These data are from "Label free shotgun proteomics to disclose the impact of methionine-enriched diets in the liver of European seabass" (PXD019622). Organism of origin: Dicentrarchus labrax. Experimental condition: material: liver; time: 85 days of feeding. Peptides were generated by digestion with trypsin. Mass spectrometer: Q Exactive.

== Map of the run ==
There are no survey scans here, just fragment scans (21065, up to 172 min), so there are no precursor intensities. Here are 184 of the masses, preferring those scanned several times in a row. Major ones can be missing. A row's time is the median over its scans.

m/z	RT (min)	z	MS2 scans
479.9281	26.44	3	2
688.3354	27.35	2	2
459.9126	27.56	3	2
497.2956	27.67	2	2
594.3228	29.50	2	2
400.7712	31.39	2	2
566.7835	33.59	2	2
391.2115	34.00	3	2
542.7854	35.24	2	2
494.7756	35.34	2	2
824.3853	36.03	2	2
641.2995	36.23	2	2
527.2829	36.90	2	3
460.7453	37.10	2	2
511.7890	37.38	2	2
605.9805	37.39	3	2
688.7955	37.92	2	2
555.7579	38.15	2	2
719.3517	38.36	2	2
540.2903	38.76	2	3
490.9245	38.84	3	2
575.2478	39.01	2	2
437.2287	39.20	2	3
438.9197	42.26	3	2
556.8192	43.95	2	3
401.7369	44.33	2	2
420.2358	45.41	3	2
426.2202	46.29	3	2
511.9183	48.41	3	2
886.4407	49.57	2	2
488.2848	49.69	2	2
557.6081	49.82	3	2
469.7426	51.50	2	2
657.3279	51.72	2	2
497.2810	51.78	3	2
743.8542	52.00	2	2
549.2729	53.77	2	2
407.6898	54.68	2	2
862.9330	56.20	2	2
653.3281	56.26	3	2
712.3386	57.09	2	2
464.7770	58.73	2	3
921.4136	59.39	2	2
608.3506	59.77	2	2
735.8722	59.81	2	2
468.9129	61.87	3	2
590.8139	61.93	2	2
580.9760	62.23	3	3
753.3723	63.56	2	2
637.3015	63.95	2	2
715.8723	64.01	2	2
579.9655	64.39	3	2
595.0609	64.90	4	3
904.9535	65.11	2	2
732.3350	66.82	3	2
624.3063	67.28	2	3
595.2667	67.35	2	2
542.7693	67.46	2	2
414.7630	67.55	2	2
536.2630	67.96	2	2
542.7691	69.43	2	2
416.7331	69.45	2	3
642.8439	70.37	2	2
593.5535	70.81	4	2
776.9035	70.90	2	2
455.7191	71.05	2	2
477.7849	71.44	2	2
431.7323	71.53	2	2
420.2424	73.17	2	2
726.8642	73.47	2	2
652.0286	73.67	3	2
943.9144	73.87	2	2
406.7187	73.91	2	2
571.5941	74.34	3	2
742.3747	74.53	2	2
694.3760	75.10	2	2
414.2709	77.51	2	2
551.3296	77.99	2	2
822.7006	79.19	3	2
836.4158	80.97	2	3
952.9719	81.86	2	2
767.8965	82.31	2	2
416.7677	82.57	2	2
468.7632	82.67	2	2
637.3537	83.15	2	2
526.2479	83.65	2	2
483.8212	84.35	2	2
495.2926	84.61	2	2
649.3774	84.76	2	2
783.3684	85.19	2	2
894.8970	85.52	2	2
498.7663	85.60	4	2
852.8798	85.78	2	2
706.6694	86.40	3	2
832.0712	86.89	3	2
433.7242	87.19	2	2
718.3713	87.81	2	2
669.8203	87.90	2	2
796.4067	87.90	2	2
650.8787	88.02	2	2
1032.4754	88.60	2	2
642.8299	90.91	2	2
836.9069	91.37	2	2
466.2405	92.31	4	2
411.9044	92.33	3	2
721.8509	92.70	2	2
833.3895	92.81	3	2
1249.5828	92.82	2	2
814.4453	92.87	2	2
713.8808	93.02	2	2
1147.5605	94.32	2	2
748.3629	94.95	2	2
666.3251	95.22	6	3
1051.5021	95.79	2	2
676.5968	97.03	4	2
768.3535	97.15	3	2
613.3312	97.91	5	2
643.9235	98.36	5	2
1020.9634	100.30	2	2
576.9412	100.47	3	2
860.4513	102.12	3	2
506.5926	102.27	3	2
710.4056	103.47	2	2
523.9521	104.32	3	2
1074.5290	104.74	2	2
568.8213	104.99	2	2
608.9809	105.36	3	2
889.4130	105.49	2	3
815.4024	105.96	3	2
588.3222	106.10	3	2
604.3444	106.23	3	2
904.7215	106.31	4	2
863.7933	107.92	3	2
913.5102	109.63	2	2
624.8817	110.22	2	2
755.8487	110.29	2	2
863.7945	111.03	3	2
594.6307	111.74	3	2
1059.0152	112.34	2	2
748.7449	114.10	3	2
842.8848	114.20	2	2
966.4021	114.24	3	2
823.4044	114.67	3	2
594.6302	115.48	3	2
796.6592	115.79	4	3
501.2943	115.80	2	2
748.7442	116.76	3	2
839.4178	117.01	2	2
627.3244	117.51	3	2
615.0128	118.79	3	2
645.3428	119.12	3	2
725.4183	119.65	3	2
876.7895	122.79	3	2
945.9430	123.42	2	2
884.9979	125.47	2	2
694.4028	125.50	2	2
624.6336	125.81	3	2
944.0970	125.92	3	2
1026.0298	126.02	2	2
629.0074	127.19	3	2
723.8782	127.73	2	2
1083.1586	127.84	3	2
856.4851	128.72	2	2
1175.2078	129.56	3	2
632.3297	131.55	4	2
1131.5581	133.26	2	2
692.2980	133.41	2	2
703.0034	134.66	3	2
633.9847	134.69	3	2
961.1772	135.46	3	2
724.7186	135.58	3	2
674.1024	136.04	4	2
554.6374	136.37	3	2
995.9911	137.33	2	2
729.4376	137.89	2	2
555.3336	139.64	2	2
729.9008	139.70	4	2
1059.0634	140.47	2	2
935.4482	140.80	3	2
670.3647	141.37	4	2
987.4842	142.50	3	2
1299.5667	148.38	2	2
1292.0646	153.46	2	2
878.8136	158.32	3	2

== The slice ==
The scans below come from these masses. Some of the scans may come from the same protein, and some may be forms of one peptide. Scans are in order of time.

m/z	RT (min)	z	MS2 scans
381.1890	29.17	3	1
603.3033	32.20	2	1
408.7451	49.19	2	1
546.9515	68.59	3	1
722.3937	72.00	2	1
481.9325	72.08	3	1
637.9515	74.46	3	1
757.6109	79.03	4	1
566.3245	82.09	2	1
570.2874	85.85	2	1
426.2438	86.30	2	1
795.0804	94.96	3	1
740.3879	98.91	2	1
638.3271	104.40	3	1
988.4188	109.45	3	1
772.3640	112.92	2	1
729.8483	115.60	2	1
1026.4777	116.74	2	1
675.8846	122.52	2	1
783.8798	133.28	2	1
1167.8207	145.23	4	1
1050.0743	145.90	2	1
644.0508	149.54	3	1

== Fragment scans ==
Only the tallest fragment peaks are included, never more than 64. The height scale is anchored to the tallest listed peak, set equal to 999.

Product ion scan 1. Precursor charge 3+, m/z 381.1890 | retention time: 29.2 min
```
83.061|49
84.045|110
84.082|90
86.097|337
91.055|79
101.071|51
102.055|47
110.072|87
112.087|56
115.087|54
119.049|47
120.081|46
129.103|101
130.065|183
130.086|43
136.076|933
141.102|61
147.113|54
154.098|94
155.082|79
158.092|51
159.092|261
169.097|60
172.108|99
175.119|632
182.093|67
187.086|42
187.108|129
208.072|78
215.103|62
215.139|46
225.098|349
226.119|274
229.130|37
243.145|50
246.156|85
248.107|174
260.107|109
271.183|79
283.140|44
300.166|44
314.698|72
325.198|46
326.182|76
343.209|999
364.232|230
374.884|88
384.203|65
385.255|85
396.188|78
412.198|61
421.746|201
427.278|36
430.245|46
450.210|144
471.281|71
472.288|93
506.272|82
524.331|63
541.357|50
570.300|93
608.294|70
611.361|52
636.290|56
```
Candidate: SHPQWYPAR
Probability correct: 99%
Close rivals: none
Assigned peaks: 343.209 -> y3; 136.076 -> imm Y; 175.119 -> y1; 225.098 -> b2; 226.119 -> int(PQ); 159.092 -> imm W; 450.210 -> b4; 84.045 -> imm Q-NH3; 172.108 -> y3 2+; 110.072 -> imm H; 246.156 -> y2; 506.272 -> y4; 326.182 -> y3-NH3; 608.294 -> a5; 141.102 -> int(PA-CO); 412.198 -> int(PQW); 169.097 -> int(PA); 112.087 -> imm R-NH3; 636.290 -> b5; 158.092 -> y1-NH3; 101.071 -> imm Q; 325.198 -> y3-H2O; 229.130 -> y2-NH3

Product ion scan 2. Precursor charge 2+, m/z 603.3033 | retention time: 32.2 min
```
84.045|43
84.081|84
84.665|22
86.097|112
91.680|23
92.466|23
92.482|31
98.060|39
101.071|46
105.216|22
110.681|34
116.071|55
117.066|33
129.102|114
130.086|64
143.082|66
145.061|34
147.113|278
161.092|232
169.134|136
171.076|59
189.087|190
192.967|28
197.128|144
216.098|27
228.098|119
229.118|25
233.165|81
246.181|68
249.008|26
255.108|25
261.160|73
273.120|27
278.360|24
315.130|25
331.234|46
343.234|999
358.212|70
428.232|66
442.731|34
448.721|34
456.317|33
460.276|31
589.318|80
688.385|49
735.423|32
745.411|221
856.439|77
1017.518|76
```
Candidate: TSGSQGVEEALK
Probability correct: 99%
Close rivals: none
Assigned peaks: 147.113 -> y1; 161.092 -> a2; 745.411 -> y7; 189.087 -> b2; 228.098 -> b3-H2O; 129.102 -> y1-H2O; 86.097 -> imm L/I; 84.081 -> imm K-NH3; 589.318 -> y5; 856.439 -> y8-NH3; 1017.518 -> y10; 428.232 -> y8-H2O 2+; 130.086 -> y1-NH3; 171.076 -> b2-H2O; 688.385 -> y6; 101.071 -> imm Q; 331.234 -> y3; 84.045 -> imm E-H2O; 145.061 -> int(SG); 117.066 -> int(SG-CO); 460.276 -> y4; 216.098 -> int(SQ); 273.120 -> int(GSQ); 255.108 -> int(GSQ-H2O); 315.130 -> b4-H2O; 229.118 -> int(VE)

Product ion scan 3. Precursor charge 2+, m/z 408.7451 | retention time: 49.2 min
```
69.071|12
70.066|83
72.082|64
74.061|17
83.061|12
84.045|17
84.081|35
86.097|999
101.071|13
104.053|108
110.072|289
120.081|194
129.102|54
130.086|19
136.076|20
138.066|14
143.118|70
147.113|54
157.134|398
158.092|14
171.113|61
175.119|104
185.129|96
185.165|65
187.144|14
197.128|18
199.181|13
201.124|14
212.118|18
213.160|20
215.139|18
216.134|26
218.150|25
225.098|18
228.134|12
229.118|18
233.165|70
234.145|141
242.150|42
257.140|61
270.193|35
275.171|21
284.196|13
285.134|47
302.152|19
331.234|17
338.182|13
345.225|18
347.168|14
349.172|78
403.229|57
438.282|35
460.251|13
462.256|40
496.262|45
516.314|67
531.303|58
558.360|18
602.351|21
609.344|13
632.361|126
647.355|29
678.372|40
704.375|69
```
Candidate: ALGLIDSK
Probability correct: 99%
Close rivals: none
Assigned peaks: 86.097 -> imm L/I; 157.134 -> a2; 234.145 -> y2; 632.361 -> y6; 185.129 -> b2; 349.172 -> y3; 143.118 -> int(LG-CO); 171.113 -> int(LG); 147.113 -> y1; 129.102 -> y1-H2O; 242.150 -> b3; 462.256 -> y4; 84.081 -> imm K-NH3; 216.134 -> y2-H2O; 130.086 -> y1-NH3; 229.118 -> int(ID); 201.124 -> int(ID-CO); 284.196 -> int(LGL)

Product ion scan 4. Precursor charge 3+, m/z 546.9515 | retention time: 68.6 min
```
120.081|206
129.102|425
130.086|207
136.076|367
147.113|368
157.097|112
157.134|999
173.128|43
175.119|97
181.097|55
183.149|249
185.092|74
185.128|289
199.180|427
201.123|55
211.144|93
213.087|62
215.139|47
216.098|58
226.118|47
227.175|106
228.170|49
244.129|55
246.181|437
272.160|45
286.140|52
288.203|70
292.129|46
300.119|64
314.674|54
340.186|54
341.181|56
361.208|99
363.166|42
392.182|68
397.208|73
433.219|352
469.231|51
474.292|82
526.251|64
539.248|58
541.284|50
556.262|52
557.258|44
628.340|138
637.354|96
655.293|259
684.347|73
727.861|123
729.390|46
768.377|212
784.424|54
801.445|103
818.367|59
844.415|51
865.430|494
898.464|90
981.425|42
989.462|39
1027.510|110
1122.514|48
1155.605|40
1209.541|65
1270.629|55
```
Candidate: AISPDKENFYLDVK
Probability correct: 99%
Close rivals: none
Assigned peaks: 157.134 -> a2; 246.181 -> y2; 129.102 -> y1-H2O; 147.113 -> y1; 136.076 -> imm Y; 185.128 -> b2; 130.086 -> y1-NH3; 120.081 -> imm F; 727.861 -> y12 2+; 157.097 -> int(SP-CO); 1027.510 -> y8; 361.208 -> y3; 637.354 -> y5; 898.464 -> y7; 474.292 -> y4; 185.092 -> int(SP); 684.347 -> y11 2+; 392.182 -> int(YLD); 300.119 -> int(SPD); 213.087 -> int(PD); 539.248 -> int(FYLD); 341.181 -> int(PDK); 1270.629 -> y10; 201.123 -> int(IS); 244.129 -> int(DK); 784.424 -> y6; 228.170 -> y2-H2O; 272.160 -> b3; 173.128 -> int(IS-CO); 1155.605 -> y9

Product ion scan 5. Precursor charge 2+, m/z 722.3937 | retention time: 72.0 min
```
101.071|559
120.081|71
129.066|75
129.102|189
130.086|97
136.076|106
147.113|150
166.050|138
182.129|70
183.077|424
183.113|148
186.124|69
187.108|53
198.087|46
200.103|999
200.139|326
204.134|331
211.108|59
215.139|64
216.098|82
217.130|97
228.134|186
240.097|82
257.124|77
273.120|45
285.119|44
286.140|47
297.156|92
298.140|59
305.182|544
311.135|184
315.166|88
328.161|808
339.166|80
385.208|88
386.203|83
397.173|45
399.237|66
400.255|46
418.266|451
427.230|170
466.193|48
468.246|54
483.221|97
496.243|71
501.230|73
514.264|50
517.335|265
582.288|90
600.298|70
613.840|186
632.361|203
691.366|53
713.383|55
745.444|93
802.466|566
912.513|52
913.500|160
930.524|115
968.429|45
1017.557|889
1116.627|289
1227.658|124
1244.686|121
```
Candidate: AQQVSQGLDVLTGK
Probability correct: 99%
Close rivals: none
Assigned peaks: 200.103 -> b2; 1017.557 -> y10; 328.161 -> b3; 802.466 -> y8; 101.071 -> imm Q; 305.182 -> y3; 418.266 -> y4; 183.077 -> b2-NH3; 204.134 -> y2; 200.139 -> int(QV-CO); 1116.627 -> y11; 517.335 -> y5; 632.361 -> y6; 129.102 -> y1-H2O; 228.134 -> int(QV); 613.840 -> y12-H2O 2+; 311.135 -> b3-NH3; 427.230 -> b4; 913.500 -> y9-NH3; 147.113 -> y1; 1227.658 -> y12-NH3; 1244.686 -> y12; 930.524 -> y9; 130.086 -> y1-NH3; 745.444 -> y7; 297.156 -> int(QVS-H2O); 385.208 -> int(GLDV); 315.166 -> int(QVS); 386.203 -> int(SQGL); 216.098 -> int(SQ); 257.124 -> int(QQ); 186.124 -> y2-H2O; 399.237 -> a4; 215.139 -> int(LT); 713.383 -> prec-H2O 2+; 187.108 -> y2-NH3; 912.513 -> y9-H2O; 514.264 -> b5; 286.140 -> int(GLD); 198.087 -> int(SQ-H2O); 400.255 -> y4-H2O; 273.120 -> int(SQG)

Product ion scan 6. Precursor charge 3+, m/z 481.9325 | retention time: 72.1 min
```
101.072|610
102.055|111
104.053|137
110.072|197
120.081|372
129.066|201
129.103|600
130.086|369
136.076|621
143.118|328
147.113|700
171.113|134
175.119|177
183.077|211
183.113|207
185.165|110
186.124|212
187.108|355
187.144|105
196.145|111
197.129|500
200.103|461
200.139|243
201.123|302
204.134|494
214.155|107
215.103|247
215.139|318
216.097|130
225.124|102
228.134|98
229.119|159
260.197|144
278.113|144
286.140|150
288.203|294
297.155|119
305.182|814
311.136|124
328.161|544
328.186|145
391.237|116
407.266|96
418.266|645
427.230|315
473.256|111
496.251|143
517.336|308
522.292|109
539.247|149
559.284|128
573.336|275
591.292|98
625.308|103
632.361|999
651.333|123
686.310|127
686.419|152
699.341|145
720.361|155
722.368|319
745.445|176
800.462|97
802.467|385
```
Same neutral mass as scan 5, at another charge and at about the same time. Recurring here: scan 5's y1, y2, y3, y4, y5, y6, y7 and y8.
Candidate: AQQVSQGLDVLTGK
Probability correct: 99%
Close rivals: none
Assigned peaks: 632.361 -> y6; 305.182 -> y3; 147.113 -> y1; 418.266 -> y4; 101.072 -> imm Q; 129.103 -> y1-H2O; 328.161 -> b3; 197.129 -> int(LT-H2O); 204.134 -> y2; 200.103 -> b2; 802.467 -> y8; 130.086 -> y1-NH3; 187.108 -> y2-NH3; 143.118 -> int(GL-CO); 215.139 -> int(LT); 427.230 -> b4; 517.336 -> y5; 201.123 -> y4-NH3 2+; 215.103 -> int(DV); 200.139 -> int(QV-CO); 186.124 -> y2-H2O; 183.077 -> b2-NH3; 745.445 -> y7; 229.119 -> int(LD); 286.140 -> int(GLD); 328.186 -> int(LDV); 699.341 -> b7; 496.251 -> b5-H2O; 171.113 -> int(GL); 216.097 -> int(SQ); 311.136 -> b3-NH3; 187.144 -> int(LT-CO); 228.134 -> int(QV)

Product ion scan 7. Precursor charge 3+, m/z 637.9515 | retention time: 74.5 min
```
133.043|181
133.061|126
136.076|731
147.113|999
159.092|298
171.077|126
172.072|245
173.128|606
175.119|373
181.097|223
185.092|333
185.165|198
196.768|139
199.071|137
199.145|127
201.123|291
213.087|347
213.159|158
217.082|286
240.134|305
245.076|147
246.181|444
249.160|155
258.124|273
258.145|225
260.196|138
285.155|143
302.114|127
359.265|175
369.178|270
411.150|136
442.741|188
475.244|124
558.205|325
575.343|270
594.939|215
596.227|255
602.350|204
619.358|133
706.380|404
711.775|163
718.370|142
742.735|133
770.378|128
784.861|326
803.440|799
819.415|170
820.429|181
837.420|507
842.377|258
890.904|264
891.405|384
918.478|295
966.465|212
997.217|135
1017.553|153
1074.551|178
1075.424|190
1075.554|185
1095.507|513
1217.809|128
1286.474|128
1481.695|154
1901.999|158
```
Candidate: MPDSEEKEEMMSELVK
Probability correct: 99%
Close rivals: none
Assigned peaks: 147.113 -> y1; 1095.507 -> y9; 837.420 -> y7; 246.181 -> y2; 706.380 -> y6; 891.405 -> y15 2+ M+1; 784.861 -> y13 2+; 558.205 -> int(PDSEE); 575.343 -> y5; 890.904 -> y15 2+; 842.377 -> y14 2+; 966.465 -> y8; 1075.424 -> b9; 359.265 -> y3; 819.415 -> y7-H2O; 1481.695 -> y12

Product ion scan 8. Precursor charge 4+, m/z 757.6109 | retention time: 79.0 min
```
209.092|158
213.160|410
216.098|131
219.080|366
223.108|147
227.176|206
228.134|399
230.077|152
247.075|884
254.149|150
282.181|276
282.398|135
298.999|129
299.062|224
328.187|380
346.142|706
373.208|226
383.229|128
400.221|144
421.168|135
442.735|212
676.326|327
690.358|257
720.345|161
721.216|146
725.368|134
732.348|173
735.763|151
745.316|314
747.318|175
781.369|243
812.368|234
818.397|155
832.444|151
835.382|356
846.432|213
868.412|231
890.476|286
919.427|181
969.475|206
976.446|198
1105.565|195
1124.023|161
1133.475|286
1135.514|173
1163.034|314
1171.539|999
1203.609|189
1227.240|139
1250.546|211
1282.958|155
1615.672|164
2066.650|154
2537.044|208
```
Candidate: LVDMVQPSQDEDRHSNASQSLC(+57.02)EIIR
Probability correct: 60%
Close rivals: none
Assigned peaks: 1171.539 -> y20 2+; 346.142 -> int(VDM); 213.160 -> b2; 328.187 -> b3; 1163.034 -> y20-NH3 2+; 890.476 -> y7; 690.358 -> y5; 781.369 -> y20 3+; 1105.565 -> y9

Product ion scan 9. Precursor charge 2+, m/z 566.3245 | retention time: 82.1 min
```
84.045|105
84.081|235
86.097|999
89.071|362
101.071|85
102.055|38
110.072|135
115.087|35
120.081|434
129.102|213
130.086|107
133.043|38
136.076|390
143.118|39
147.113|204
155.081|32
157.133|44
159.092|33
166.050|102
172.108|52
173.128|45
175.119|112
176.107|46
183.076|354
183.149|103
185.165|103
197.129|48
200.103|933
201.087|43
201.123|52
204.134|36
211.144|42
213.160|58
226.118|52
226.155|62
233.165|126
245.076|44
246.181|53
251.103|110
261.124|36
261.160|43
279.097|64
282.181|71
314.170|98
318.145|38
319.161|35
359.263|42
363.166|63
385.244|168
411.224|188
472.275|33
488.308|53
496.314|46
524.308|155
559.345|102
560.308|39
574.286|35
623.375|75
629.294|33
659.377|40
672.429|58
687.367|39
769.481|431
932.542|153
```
Candidate: AQYPIAELVK
Probability correct: 99%
Close rivals: none
Assigned peaks: 86.097 -> imm L/I; 200.103 -> b2; 769.481 -> y7; 136.076 -> imm Y; 183.076 -> b2-NH3; 84.081 -> imm K-NH3; 129.102 -> y1-H2O; 147.113 -> y1; 411.224 -> int(PIAE); 385.244 -> y7 2+; 524.308 -> int(PIAEL); 932.542 -> y8; 130.086 -> y1-NH3; 84.045 -> imm E-H2O; 185.165 -> int(LV-CO); 183.149 -> int(PI-CO); 559.345 -> y5; 314.170 -> int(IAE); 101.071 -> imm Q; 623.375 -> int(PIAELV); 282.181 -> int(PIA); 363.166 -> b3; 213.160 -> int(LV); 672.429 -> y6; 246.181 -> y2; 488.308 -> y4; 172.108 -> a2; 201.087 -> int(AE); 211.144 -> int(PI); 359.263 -> y3; 102.055 -> imm E; 261.124 -> int(YP)

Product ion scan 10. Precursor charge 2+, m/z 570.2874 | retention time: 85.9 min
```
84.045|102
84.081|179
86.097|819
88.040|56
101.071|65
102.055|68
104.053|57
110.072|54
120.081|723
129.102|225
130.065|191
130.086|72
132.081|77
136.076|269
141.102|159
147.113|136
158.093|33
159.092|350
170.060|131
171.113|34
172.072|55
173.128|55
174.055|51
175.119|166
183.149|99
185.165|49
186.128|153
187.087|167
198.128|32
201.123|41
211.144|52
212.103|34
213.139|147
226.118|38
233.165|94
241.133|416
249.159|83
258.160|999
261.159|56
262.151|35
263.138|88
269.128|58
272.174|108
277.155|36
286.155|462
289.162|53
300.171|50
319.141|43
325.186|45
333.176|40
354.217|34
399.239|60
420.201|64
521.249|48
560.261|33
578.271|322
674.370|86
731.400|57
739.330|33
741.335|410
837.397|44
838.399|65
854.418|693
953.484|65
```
Candidate: WVISFSSEGK
Probability correct: 35%
Close rivals: WVSIFSSEGK, probability 10%
The peaks leave doubt about the order of one residue pair.
Assigned peaks (first sequence): 258.160 -> a2; 86.097 -> imm L/I; 120.081 -> imm F; 854.418 -> y8; 286.155 -> b2; 741.335 -> y7; 159.092 -> imm W; 129.102 -> y1-H2O; 84.081 -> imm K-NH3; 147.113 -> y1; 84.045 -> imm E-H2O; 130.086 -> y1-NH3; 102.055 -> imm E; 953.484 -> y9; 420.201 -> y4; 399.239 -> b3; 173.128 -> int(IS-CO); 837.397 -> y8-NH3; 319.141 -> y6-NH3 2+; 201.123 -> int(IS); 333.176 -> y3

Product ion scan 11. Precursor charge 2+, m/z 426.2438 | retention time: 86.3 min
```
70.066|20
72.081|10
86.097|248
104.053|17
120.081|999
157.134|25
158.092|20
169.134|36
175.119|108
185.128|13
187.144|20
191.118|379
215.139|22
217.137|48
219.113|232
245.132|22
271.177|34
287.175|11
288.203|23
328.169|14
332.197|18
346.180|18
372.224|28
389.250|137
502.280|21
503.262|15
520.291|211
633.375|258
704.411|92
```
Candidate: FALMTLR
Probability correct: 99%
Close rivals: none
Assigned peaks: 120.081 -> imm F; 191.118 -> a2; 633.375 -> y5; 86.097 -> imm L/I; 219.113 -> b2; 520.291 -> y4; 389.250 -> y3; 175.119 -> y1; 704.411 -> y6; 217.137 -> int(LM-CO); 271.177 -> y2-NH3; 372.224 -> y3-NH3; 157.134 -> int(AL-CO); 288.203 -> y2; 245.132 -> int(LM); 215.139 -> int(TL); 502.280 -> y4-H2O; 187.144 -> int(TL-CO); 158.092 -> y1-NH3; 332.197 -> b3; 346.180 -> int(LMT); 104.053 -> imm M; 503.262 -> y4-NH3; 328.169 -> int(LMT-H2O); 185.128 -> int(AL)

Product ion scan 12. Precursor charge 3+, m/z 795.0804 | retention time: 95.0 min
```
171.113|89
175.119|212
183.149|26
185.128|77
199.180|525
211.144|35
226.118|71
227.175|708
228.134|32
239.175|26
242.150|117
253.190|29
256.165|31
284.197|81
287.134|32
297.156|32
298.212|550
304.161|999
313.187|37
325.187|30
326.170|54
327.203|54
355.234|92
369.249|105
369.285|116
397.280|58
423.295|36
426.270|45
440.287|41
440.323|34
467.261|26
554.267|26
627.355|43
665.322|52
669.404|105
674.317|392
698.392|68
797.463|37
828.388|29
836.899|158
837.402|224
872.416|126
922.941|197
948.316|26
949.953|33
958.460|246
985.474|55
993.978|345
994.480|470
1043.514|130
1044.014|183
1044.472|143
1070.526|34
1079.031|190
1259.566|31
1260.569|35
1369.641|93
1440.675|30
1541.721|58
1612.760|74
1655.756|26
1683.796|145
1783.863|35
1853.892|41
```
Candidate: LLAVAATAPLDAPNRDEVFDER
Probability correct: 99%
Close rivals: none
Assigned peaks: 304.161 -> y2; 227.175 -> b2; 298.212 -> b3; 199.180 -> a2; 994.480 -> y18 2+ M+1; 674.317 -> y11 2+; 993.978 -> y18 2+; 958.460 -> y17 2+; 837.402 -> y14 2+ M+1; 175.119 -> y1; 922.941 -> y16 2+; 1079.031 -> y20 2+; 1044.014 -> y19 2+ M+1; 836.899 -> y14 2+; 1043.514 -> y19 2+; 872.416 -> y15 2+; 242.150 -> int(AVA); 369.285 -> a4; 355.234 -> int(LAVA); 171.113 -> int(AV); 284.197 -> int(LAV); 185.128 -> int(LA); 397.280 -> b4; 326.170 -> int(PLD); 665.322 -> y5; 313.187 -> int(AVAA); 211.144 -> int(PL); 1260.569 -> y10-NH3 M+1; 1070.526 -> y20-NH3 2+; 949.953 -> y17-NH3 2+; 287.134 -> y2-NH3; 1259.566 -> y10-NH3; 828.388 -> y14-NH3 2+; 183.149 -> int(PL-CO); 1655.756 -> y14-NH3

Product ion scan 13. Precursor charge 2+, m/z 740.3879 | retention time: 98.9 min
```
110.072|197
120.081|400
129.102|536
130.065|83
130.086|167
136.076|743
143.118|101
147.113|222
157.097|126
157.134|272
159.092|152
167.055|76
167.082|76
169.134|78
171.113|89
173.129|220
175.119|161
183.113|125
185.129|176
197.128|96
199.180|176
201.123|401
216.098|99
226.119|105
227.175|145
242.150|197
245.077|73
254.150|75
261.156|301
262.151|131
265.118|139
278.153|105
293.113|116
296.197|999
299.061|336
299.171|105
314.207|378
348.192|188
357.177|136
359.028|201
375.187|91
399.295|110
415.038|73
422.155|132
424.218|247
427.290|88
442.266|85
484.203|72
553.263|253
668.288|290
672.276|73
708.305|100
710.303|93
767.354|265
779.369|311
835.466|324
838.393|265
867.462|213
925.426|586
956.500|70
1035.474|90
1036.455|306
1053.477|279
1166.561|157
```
Candidate: LSLLQSAVDEYNK
Probability correct: 99%
Close rivals: none
Assigned peaks: 296.197 -> b3-H2O; 136.076 -> imm Y; 925.426 -> y8; 129.102 -> y1-H2O; 201.123 -> b2; 314.207 -> b3; 1036.455 -> y9-NH3; 261.156 -> y2; 668.288 -> y5; 1053.477 -> y9; 767.354 -> y6; 838.393 -> y7; 553.263 -> y4; 424.218 -> y3; 147.113 -> y1; 173.129 -> a2; 242.150 -> int(LQ); 199.180 -> int(LL-CO); 130.086 -> y1-NH3; 1166.561 -> y10; 227.175 -> int(LL); 265.118 -> int(EY-CO); 183.113 -> b2-H2O; 293.113 -> int(EY); 399.295 -> a4; 143.118 -> int(AV-CO); 216.098 -> int(QS); 1035.474 -> y9-H2O; 171.113 -> int(AV); 427.290 -> b4; 442.266 -> int(SLLQ); 245.077 -> int(DE)

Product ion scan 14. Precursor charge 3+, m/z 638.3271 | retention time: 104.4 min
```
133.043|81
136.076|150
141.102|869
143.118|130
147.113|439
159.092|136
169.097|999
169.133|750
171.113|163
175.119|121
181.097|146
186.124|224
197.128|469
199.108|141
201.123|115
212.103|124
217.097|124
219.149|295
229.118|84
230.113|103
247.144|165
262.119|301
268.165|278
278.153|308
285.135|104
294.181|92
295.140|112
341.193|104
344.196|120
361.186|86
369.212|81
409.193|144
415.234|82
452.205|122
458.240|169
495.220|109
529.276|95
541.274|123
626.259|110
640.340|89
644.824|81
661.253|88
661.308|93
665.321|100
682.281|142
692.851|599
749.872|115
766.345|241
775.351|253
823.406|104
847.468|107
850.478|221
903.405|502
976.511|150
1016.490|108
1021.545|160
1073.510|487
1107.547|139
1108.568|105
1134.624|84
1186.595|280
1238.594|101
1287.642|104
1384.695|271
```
Candidate: APVFNPTLGIHEVEMMK
Probability correct: 99%
Close rivals: none
Assigned peaks: 169.097 -> b2; 141.102 -> a2; 169.133 -> int(PV-CO); 692.851 -> y12 2+; 903.405 -> y7; 1073.510 -> y9; 197.128 -> int(PV); 147.113 -> y1; 278.153 -> y2; 262.119 -> int(FN); 219.149 -> int(VF-CO); 1186.595 -> y10; 268.165 -> b3; 1384.695 -> y12; 766.345 -> y6; 458.240 -> int(PVFN); 247.144 -> int(VF); 171.113 -> int(LG); 181.097 -> int(PT-H2O); 409.193 -> y3; 199.108 -> int(PT); 143.118 -> int(LG-CO); 212.103 -> int(NP); 452.205 -> y7 2+; 344.196 -> int(PVF); 201.123 -> int(EV-CO); 749.872 -> y13 2+; 495.220 -> int(HEVE); 1016.490 -> y8; 1287.642 -> y11; 823.406 -> y14 2+; 529.276 -> b5; 361.186 -> int(VFN); 229.118 -> int(EV); 415.234 -> b4; 369.212 -> int(PTLG)

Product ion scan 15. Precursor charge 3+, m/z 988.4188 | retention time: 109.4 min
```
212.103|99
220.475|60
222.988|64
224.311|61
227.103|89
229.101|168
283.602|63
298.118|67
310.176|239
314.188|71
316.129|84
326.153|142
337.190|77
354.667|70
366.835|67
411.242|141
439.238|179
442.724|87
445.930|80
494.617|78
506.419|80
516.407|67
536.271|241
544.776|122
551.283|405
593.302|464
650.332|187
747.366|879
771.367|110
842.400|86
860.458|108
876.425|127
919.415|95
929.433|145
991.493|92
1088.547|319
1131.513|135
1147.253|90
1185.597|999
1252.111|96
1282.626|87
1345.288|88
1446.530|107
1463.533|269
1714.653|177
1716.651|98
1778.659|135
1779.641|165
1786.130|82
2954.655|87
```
Candidate: unidentified

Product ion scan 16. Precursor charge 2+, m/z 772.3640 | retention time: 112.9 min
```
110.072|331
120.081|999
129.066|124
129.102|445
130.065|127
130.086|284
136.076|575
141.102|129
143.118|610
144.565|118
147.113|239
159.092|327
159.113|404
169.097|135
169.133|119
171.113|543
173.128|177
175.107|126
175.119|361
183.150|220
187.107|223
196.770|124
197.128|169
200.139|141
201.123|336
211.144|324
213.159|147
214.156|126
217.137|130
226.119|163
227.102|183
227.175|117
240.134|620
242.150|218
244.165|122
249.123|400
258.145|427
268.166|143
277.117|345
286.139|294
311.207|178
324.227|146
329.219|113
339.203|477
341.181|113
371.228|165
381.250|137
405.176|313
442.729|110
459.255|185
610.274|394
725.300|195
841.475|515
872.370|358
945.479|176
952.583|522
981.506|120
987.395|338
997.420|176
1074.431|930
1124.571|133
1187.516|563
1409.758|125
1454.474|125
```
Candidate: AVSVLSDFDFC(+57.02)QR
Probability correct: 99%
Close rivals: none
Assigned peaks: 120.081 -> imm F; 1074.431 -> y8; 240.134 -> b3-H2O; 143.118 -> a2; 1187.516 -> y9; 171.113 -> b2; 339.203 -> b4-H2O; 258.145 -> b3; 610.274 -> y4; 175.119 -> y1; 872.370 -> y6; 987.395 -> y7; 725.300 -> y5

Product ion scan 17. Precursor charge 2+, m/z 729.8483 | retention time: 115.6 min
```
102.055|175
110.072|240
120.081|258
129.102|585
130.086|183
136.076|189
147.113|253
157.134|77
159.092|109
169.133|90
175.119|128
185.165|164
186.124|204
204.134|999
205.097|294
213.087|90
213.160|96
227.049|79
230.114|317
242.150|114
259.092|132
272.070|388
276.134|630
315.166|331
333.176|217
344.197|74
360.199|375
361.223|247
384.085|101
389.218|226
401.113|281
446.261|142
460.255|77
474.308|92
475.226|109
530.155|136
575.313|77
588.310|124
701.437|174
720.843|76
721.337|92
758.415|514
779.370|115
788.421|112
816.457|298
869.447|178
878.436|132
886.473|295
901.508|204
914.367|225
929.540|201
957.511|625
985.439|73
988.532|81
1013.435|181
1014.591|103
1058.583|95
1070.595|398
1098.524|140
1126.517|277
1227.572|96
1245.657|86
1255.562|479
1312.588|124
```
Candidate: C(+57.02)Q(-17.03)EEIDRVLEGK
Probability correct: 75%
Close rivals: none
Assigned peaks: 204.134 -> y2; 129.102 -> y1-H2O; 1255.562 -> b10; 272.070 -> b2; 315.166 -> y3-H2O; 816.457 -> y7; 401.113 -> b3; 1126.517 -> b9; 147.113 -> y1; 914.367 -> b7; 333.176 -> y3; 186.124 -> y2-H2O; 929.540 -> y8; 130.086 -> y1-NH3; 1013.435 -> b8; 102.055 -> imm E; 701.437 -> y6; 446.261 -> y4; 1098.524 -> a9; 530.155 -> b4; 1312.588 -> b11; 384.085 -> b3-NH3; 1227.572 -> a10; 1058.583 -> y9; 721.337 -> prec-NH3 2+; 720.843 -> prec-H2O 2+; 985.439 -> a8

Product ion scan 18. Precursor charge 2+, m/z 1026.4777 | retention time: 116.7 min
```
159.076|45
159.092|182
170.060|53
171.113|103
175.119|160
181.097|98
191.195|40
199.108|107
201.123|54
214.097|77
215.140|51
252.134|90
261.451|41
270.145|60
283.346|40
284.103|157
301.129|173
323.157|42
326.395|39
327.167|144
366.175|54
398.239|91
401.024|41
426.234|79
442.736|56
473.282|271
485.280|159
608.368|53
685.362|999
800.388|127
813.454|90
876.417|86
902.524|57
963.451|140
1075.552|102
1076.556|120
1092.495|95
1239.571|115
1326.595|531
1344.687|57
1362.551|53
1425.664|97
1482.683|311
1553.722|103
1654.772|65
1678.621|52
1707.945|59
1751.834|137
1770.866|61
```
Candidate: WNPTAGVSFEYDPDNALR
Probability correct: 99%
Close rivals: none
Assigned peaks: 685.362 -> y6; 1326.595 -> y11; 1482.683 -> y13; 473.282 -> y4; 159.092 -> imm W; 301.129 -> b2; 175.119 -> y1; 284.103 -> b2-NH3; 327.167 -> int(PTAG); 963.451 -> y8; 1751.834 -> y16; 800.388 -> y7; 1239.571 -> y10; 199.108 -> int(PT); 1553.722 -> y14; 171.113 -> int(PT-CO); 181.097 -> int(PT-H2O); 1425.664 -> y12; 1092.495 -> y9; 252.134 -> int(PTA-H2O); 876.417 -> y16 2+; 426.234 -> int(PTAGV); 1654.772 -> y15; 270.145 -> int(PTA)

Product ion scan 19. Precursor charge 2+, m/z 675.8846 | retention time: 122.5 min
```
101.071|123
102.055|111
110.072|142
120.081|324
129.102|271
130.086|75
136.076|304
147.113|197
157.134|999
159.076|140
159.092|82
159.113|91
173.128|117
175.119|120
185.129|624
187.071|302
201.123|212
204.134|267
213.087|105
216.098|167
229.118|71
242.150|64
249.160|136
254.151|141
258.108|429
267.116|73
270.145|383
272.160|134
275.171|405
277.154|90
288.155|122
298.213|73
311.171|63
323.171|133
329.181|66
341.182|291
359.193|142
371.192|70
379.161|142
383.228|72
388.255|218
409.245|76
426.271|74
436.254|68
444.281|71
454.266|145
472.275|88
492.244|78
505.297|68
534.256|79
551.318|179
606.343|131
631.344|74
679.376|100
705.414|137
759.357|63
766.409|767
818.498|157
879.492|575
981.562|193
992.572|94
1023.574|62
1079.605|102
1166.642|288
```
Candidate: ALSSLLSQYLAGK
Probability correct: 99%
Close rivals: none
Assigned peaks: 157.134 -> a2; 766.409 -> y7; 185.129 -> b2; 879.492 -> y8; 275.171 -> y3; 270.145 -> int(LSS-H2O); 136.076 -> imm Y; 341.182 -> b4-H2O; 1166.642 -> y11; 129.102 -> y1-H2O; 204.134 -> y2; 388.255 -> y4; 201.123 -> int(LS); 147.113 -> y1; 551.318 -> y5; 216.098 -> int(SQ); 454.266 -> b5-H2O; 379.161 -> int(SQY); 359.193 -> b4; 254.151 -> b3-H2O; 249.160 -> int(YL-CO); 272.160 -> b3; 101.071 -> imm Q; 288.155 -> int(LSS); 173.128 -> int(LS-CO); 1079.605 -> y10; 679.376 -> y6; 992.572 -> y9; 277.154 -> int(YL); 472.275 -> b5; 492.244 -> int(LSQY); 130.086 -> y1-NH3; 444.281 -> a5; 329.181 -> int(LSQ); 242.150 -> int(LAG); 311.171 -> int(LSQ-H2O)

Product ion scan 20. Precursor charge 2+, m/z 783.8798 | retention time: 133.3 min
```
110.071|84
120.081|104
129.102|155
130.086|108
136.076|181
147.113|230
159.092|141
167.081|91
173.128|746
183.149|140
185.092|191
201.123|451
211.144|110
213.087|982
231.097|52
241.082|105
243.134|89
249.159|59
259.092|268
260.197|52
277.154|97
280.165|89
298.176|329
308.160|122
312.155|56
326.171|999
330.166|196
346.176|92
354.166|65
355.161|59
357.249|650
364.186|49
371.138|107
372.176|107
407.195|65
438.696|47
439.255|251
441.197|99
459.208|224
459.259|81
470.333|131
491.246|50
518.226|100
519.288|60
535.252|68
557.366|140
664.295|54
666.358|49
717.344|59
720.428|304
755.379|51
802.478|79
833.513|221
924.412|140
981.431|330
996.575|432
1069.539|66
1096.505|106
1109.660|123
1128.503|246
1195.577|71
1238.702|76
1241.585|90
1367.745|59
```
Candidate: unknown

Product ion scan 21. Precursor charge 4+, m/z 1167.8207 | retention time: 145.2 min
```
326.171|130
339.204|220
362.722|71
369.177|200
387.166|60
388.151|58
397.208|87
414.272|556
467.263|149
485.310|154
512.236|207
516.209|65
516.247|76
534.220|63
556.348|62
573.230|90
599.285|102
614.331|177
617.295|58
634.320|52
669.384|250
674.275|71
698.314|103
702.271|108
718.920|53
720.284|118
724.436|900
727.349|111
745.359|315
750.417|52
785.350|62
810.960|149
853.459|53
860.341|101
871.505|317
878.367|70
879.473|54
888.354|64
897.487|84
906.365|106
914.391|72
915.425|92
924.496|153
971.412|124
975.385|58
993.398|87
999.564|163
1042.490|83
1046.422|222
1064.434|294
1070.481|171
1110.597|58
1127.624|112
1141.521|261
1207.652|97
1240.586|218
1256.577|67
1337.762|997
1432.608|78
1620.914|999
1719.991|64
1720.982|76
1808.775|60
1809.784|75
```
Candidate: none found

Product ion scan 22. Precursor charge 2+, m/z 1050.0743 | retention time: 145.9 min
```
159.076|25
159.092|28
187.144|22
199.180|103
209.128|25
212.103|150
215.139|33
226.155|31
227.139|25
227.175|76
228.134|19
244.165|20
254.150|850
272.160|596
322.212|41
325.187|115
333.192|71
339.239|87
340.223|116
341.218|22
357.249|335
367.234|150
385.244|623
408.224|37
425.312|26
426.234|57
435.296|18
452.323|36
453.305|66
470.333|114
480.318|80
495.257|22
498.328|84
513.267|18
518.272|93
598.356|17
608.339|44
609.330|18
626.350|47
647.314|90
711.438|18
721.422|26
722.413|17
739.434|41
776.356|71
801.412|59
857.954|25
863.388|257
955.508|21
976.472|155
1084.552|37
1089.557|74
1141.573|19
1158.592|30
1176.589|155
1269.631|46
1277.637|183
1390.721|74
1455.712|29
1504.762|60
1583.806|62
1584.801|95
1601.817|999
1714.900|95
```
Candidate: GTLIIPNLTSLLSEEGQWK
Probability correct: 99%
Close rivals: none
Assigned peaks: 1601.817 -> y14; 254.150 -> b3-H2O; 385.244 -> b4; 272.160 -> b3; 357.249 -> a4; 863.388 -> y7; 1277.637 -> y11; 1176.589 -> y10; 976.472 -> y8; 212.103 -> int(PN); 367.234 -> b4-H2O; 325.187 -> int(IPN); 470.333 -> a5; 199.180 -> int(LI-CO); 1714.900 -> y15; 1584.801 -> y14-NH3; 518.272 -> y4; 647.314 -> y5; 498.328 -> b5; 480.318 -> b5-H2O; 227.175 -> int(LI); 1390.721 -> y12; 1089.557 -> y9; 776.356 -> y6; 333.192 -> y2; 1583.806 -> y14-H2O; 1504.762 -> y13; 801.412 -> y14 2+; 426.234 -> int(PNLT); 626.350 -> int(PNLTSL); 215.139 -> int(TL); 159.092 -> imm W; 159.076 -> b2; 857.954 -> y15 2+; 187.144 -> int(TL-CO); 244.165 -> a3; 228.134 -> int(NL); 513.267 -> int(PNLTS)

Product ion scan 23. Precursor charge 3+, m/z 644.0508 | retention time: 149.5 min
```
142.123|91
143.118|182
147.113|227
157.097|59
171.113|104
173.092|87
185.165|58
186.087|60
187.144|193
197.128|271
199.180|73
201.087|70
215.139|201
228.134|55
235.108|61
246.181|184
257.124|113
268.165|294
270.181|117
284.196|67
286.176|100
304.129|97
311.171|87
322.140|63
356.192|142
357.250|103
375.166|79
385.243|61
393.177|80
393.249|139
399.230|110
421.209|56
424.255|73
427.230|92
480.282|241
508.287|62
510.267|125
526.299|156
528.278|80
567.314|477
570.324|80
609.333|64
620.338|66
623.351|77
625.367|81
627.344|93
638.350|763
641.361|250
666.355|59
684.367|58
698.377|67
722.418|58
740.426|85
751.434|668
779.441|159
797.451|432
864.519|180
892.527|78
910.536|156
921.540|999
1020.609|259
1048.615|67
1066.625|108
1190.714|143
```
Candidate: ITAVGGAAVGLVGLLASSFVK
Probability correct: 99%
Close rivals: none
Assigned peaks: 921.540 -> y9; 638.350 -> y6; 751.434 -> y7; 567.314 -> y5; 797.451 -> b10; 268.165 -> b3-H2O; 197.128 -> y3 2+; 1020.609 -> y10; 641.361 -> b8; 480.282 -> y4; 147.113 -> y1; 215.139 -> b2; 187.144 -> a2; 246.181 -> y2; 143.118 -> int(AV-CO); 864.519 -> y8; 779.441 -> b10-H2O; 910.536 -> b11; 1190.714 -> y12; 393.249 -> y3; 270.181 -> int(VGL); 257.124 -> int(GGAA); 1066.625 -> b13; 171.113 -> int(AV); 357.250 -> a4; 286.176 -> b3; 304.129 -> int(SSF-H2O); 173.092 -> int(TA); 740.426 -> b9; 393.177 -> int(ASSF); 570.324 -> b7; 892.527 -> b11-H2O; 623.351 -> b8-H2O; 424.255 -> b5-H2O; 284.196 -> int(GLL); 1048.615 -> b13-H2O; 620.338 -> y6-H2O; 322.140 -> int(SSF); 385.243 -> b4; 235.108 -> int(SF); 186.087 -> int(GGA); 157.097 -> int(VG); 722.418 -> b9-H2O; 421.209 -> int(SSFV); 228.134 -> int(AVG)

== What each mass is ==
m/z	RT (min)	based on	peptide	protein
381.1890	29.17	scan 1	SHPQWYPAR	tecrb
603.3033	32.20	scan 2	TSGSQGVEEALK	Vinculin (A0A8P4KPX5)
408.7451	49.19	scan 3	ALGLIDSK	Vinculin (A0A8P4KPX5)
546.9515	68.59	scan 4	AISPDKENFYLDVK	nnt
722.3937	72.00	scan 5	AQQVSQGLDVLTGK	Vinculin (A0A8P4KPX5)
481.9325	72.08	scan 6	AQQVSQGLDVLTGK	Vinculin (A0A8P4KPX5)
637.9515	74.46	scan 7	MPDSEEKEEMMSELVK	TDO2
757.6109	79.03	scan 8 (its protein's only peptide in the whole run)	LVDMVQPSQDEDRHSNASQSLC(+57.02)EIIR (uncertain)	ppp6r3, if the peptide is right (rests on one peptide)
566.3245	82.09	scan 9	AQYPIAELVK	nnt
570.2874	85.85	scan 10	WVISFSSEGK (only a guess)	-
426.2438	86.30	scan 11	FALMTLR	Cytochrome P450 2F2-like (A0A8P4G8B7)
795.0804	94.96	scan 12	LLAVAATAPLDAPNRDEVFDER	Vinculin (A0A8P4KPX5)
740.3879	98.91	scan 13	LSLLQSAVDEYNK	vps16
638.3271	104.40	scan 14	APVFNPTLGIHEVEMMK	nnt
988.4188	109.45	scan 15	not assigned	-
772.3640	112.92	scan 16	AVSVLSDFDFC(+57.02)QR	Threonine synthase like 1 (A0A8C4HX15)
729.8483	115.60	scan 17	C(+57.02)Q(-17.03)EEIDRVLEGK (uncertain)	Cytochrome P450 2F2-like (A0A8P4G8B7), if the peptide is right
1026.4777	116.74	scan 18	WNPTAGVSFEYDPDNALR	DNA-directed RNA polymerase II subunit RPB3 (A0A8C4ESS9)
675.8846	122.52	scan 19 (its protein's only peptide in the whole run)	ALSSLLSQYLAGK	ghdc (rests on one peptide)
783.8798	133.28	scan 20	not assigned	-
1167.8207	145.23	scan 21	not assigned	-
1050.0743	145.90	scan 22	GTLIIPNLTSLLSEEGQWK	Cytochrome P450 2F2-like (A0A8P4G8B7)
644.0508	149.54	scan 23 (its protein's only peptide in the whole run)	ITAVGGAAVGLVGLLASSFVK	slc16a10 (rests on one peptide)

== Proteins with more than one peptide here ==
- Scans 2, 3, 5, 6 and 12: 4 peptides of Vinculin (LOC127373107, A0A8P4KPX5). These scans cover residues 217-228, 269-276, 353-366 and 608-629 of its 1066 residues.
- Scans 4, 9 and 14: 3 peptides of NAD(P) transhydrogenase, mitochondrial (nnt, A0A8P4GE10). These scans cover residues 131-147, 399-412 and 941-950 of its 1087 residues.
- Scans 11 and 22: 2 peptides of Cytochrome P450 2F2-like (LOC127353444, A0A8P4G8B7). These scans cover residues 125-131 and 381-399 of its 489 residues. Scan 17 may belong here too.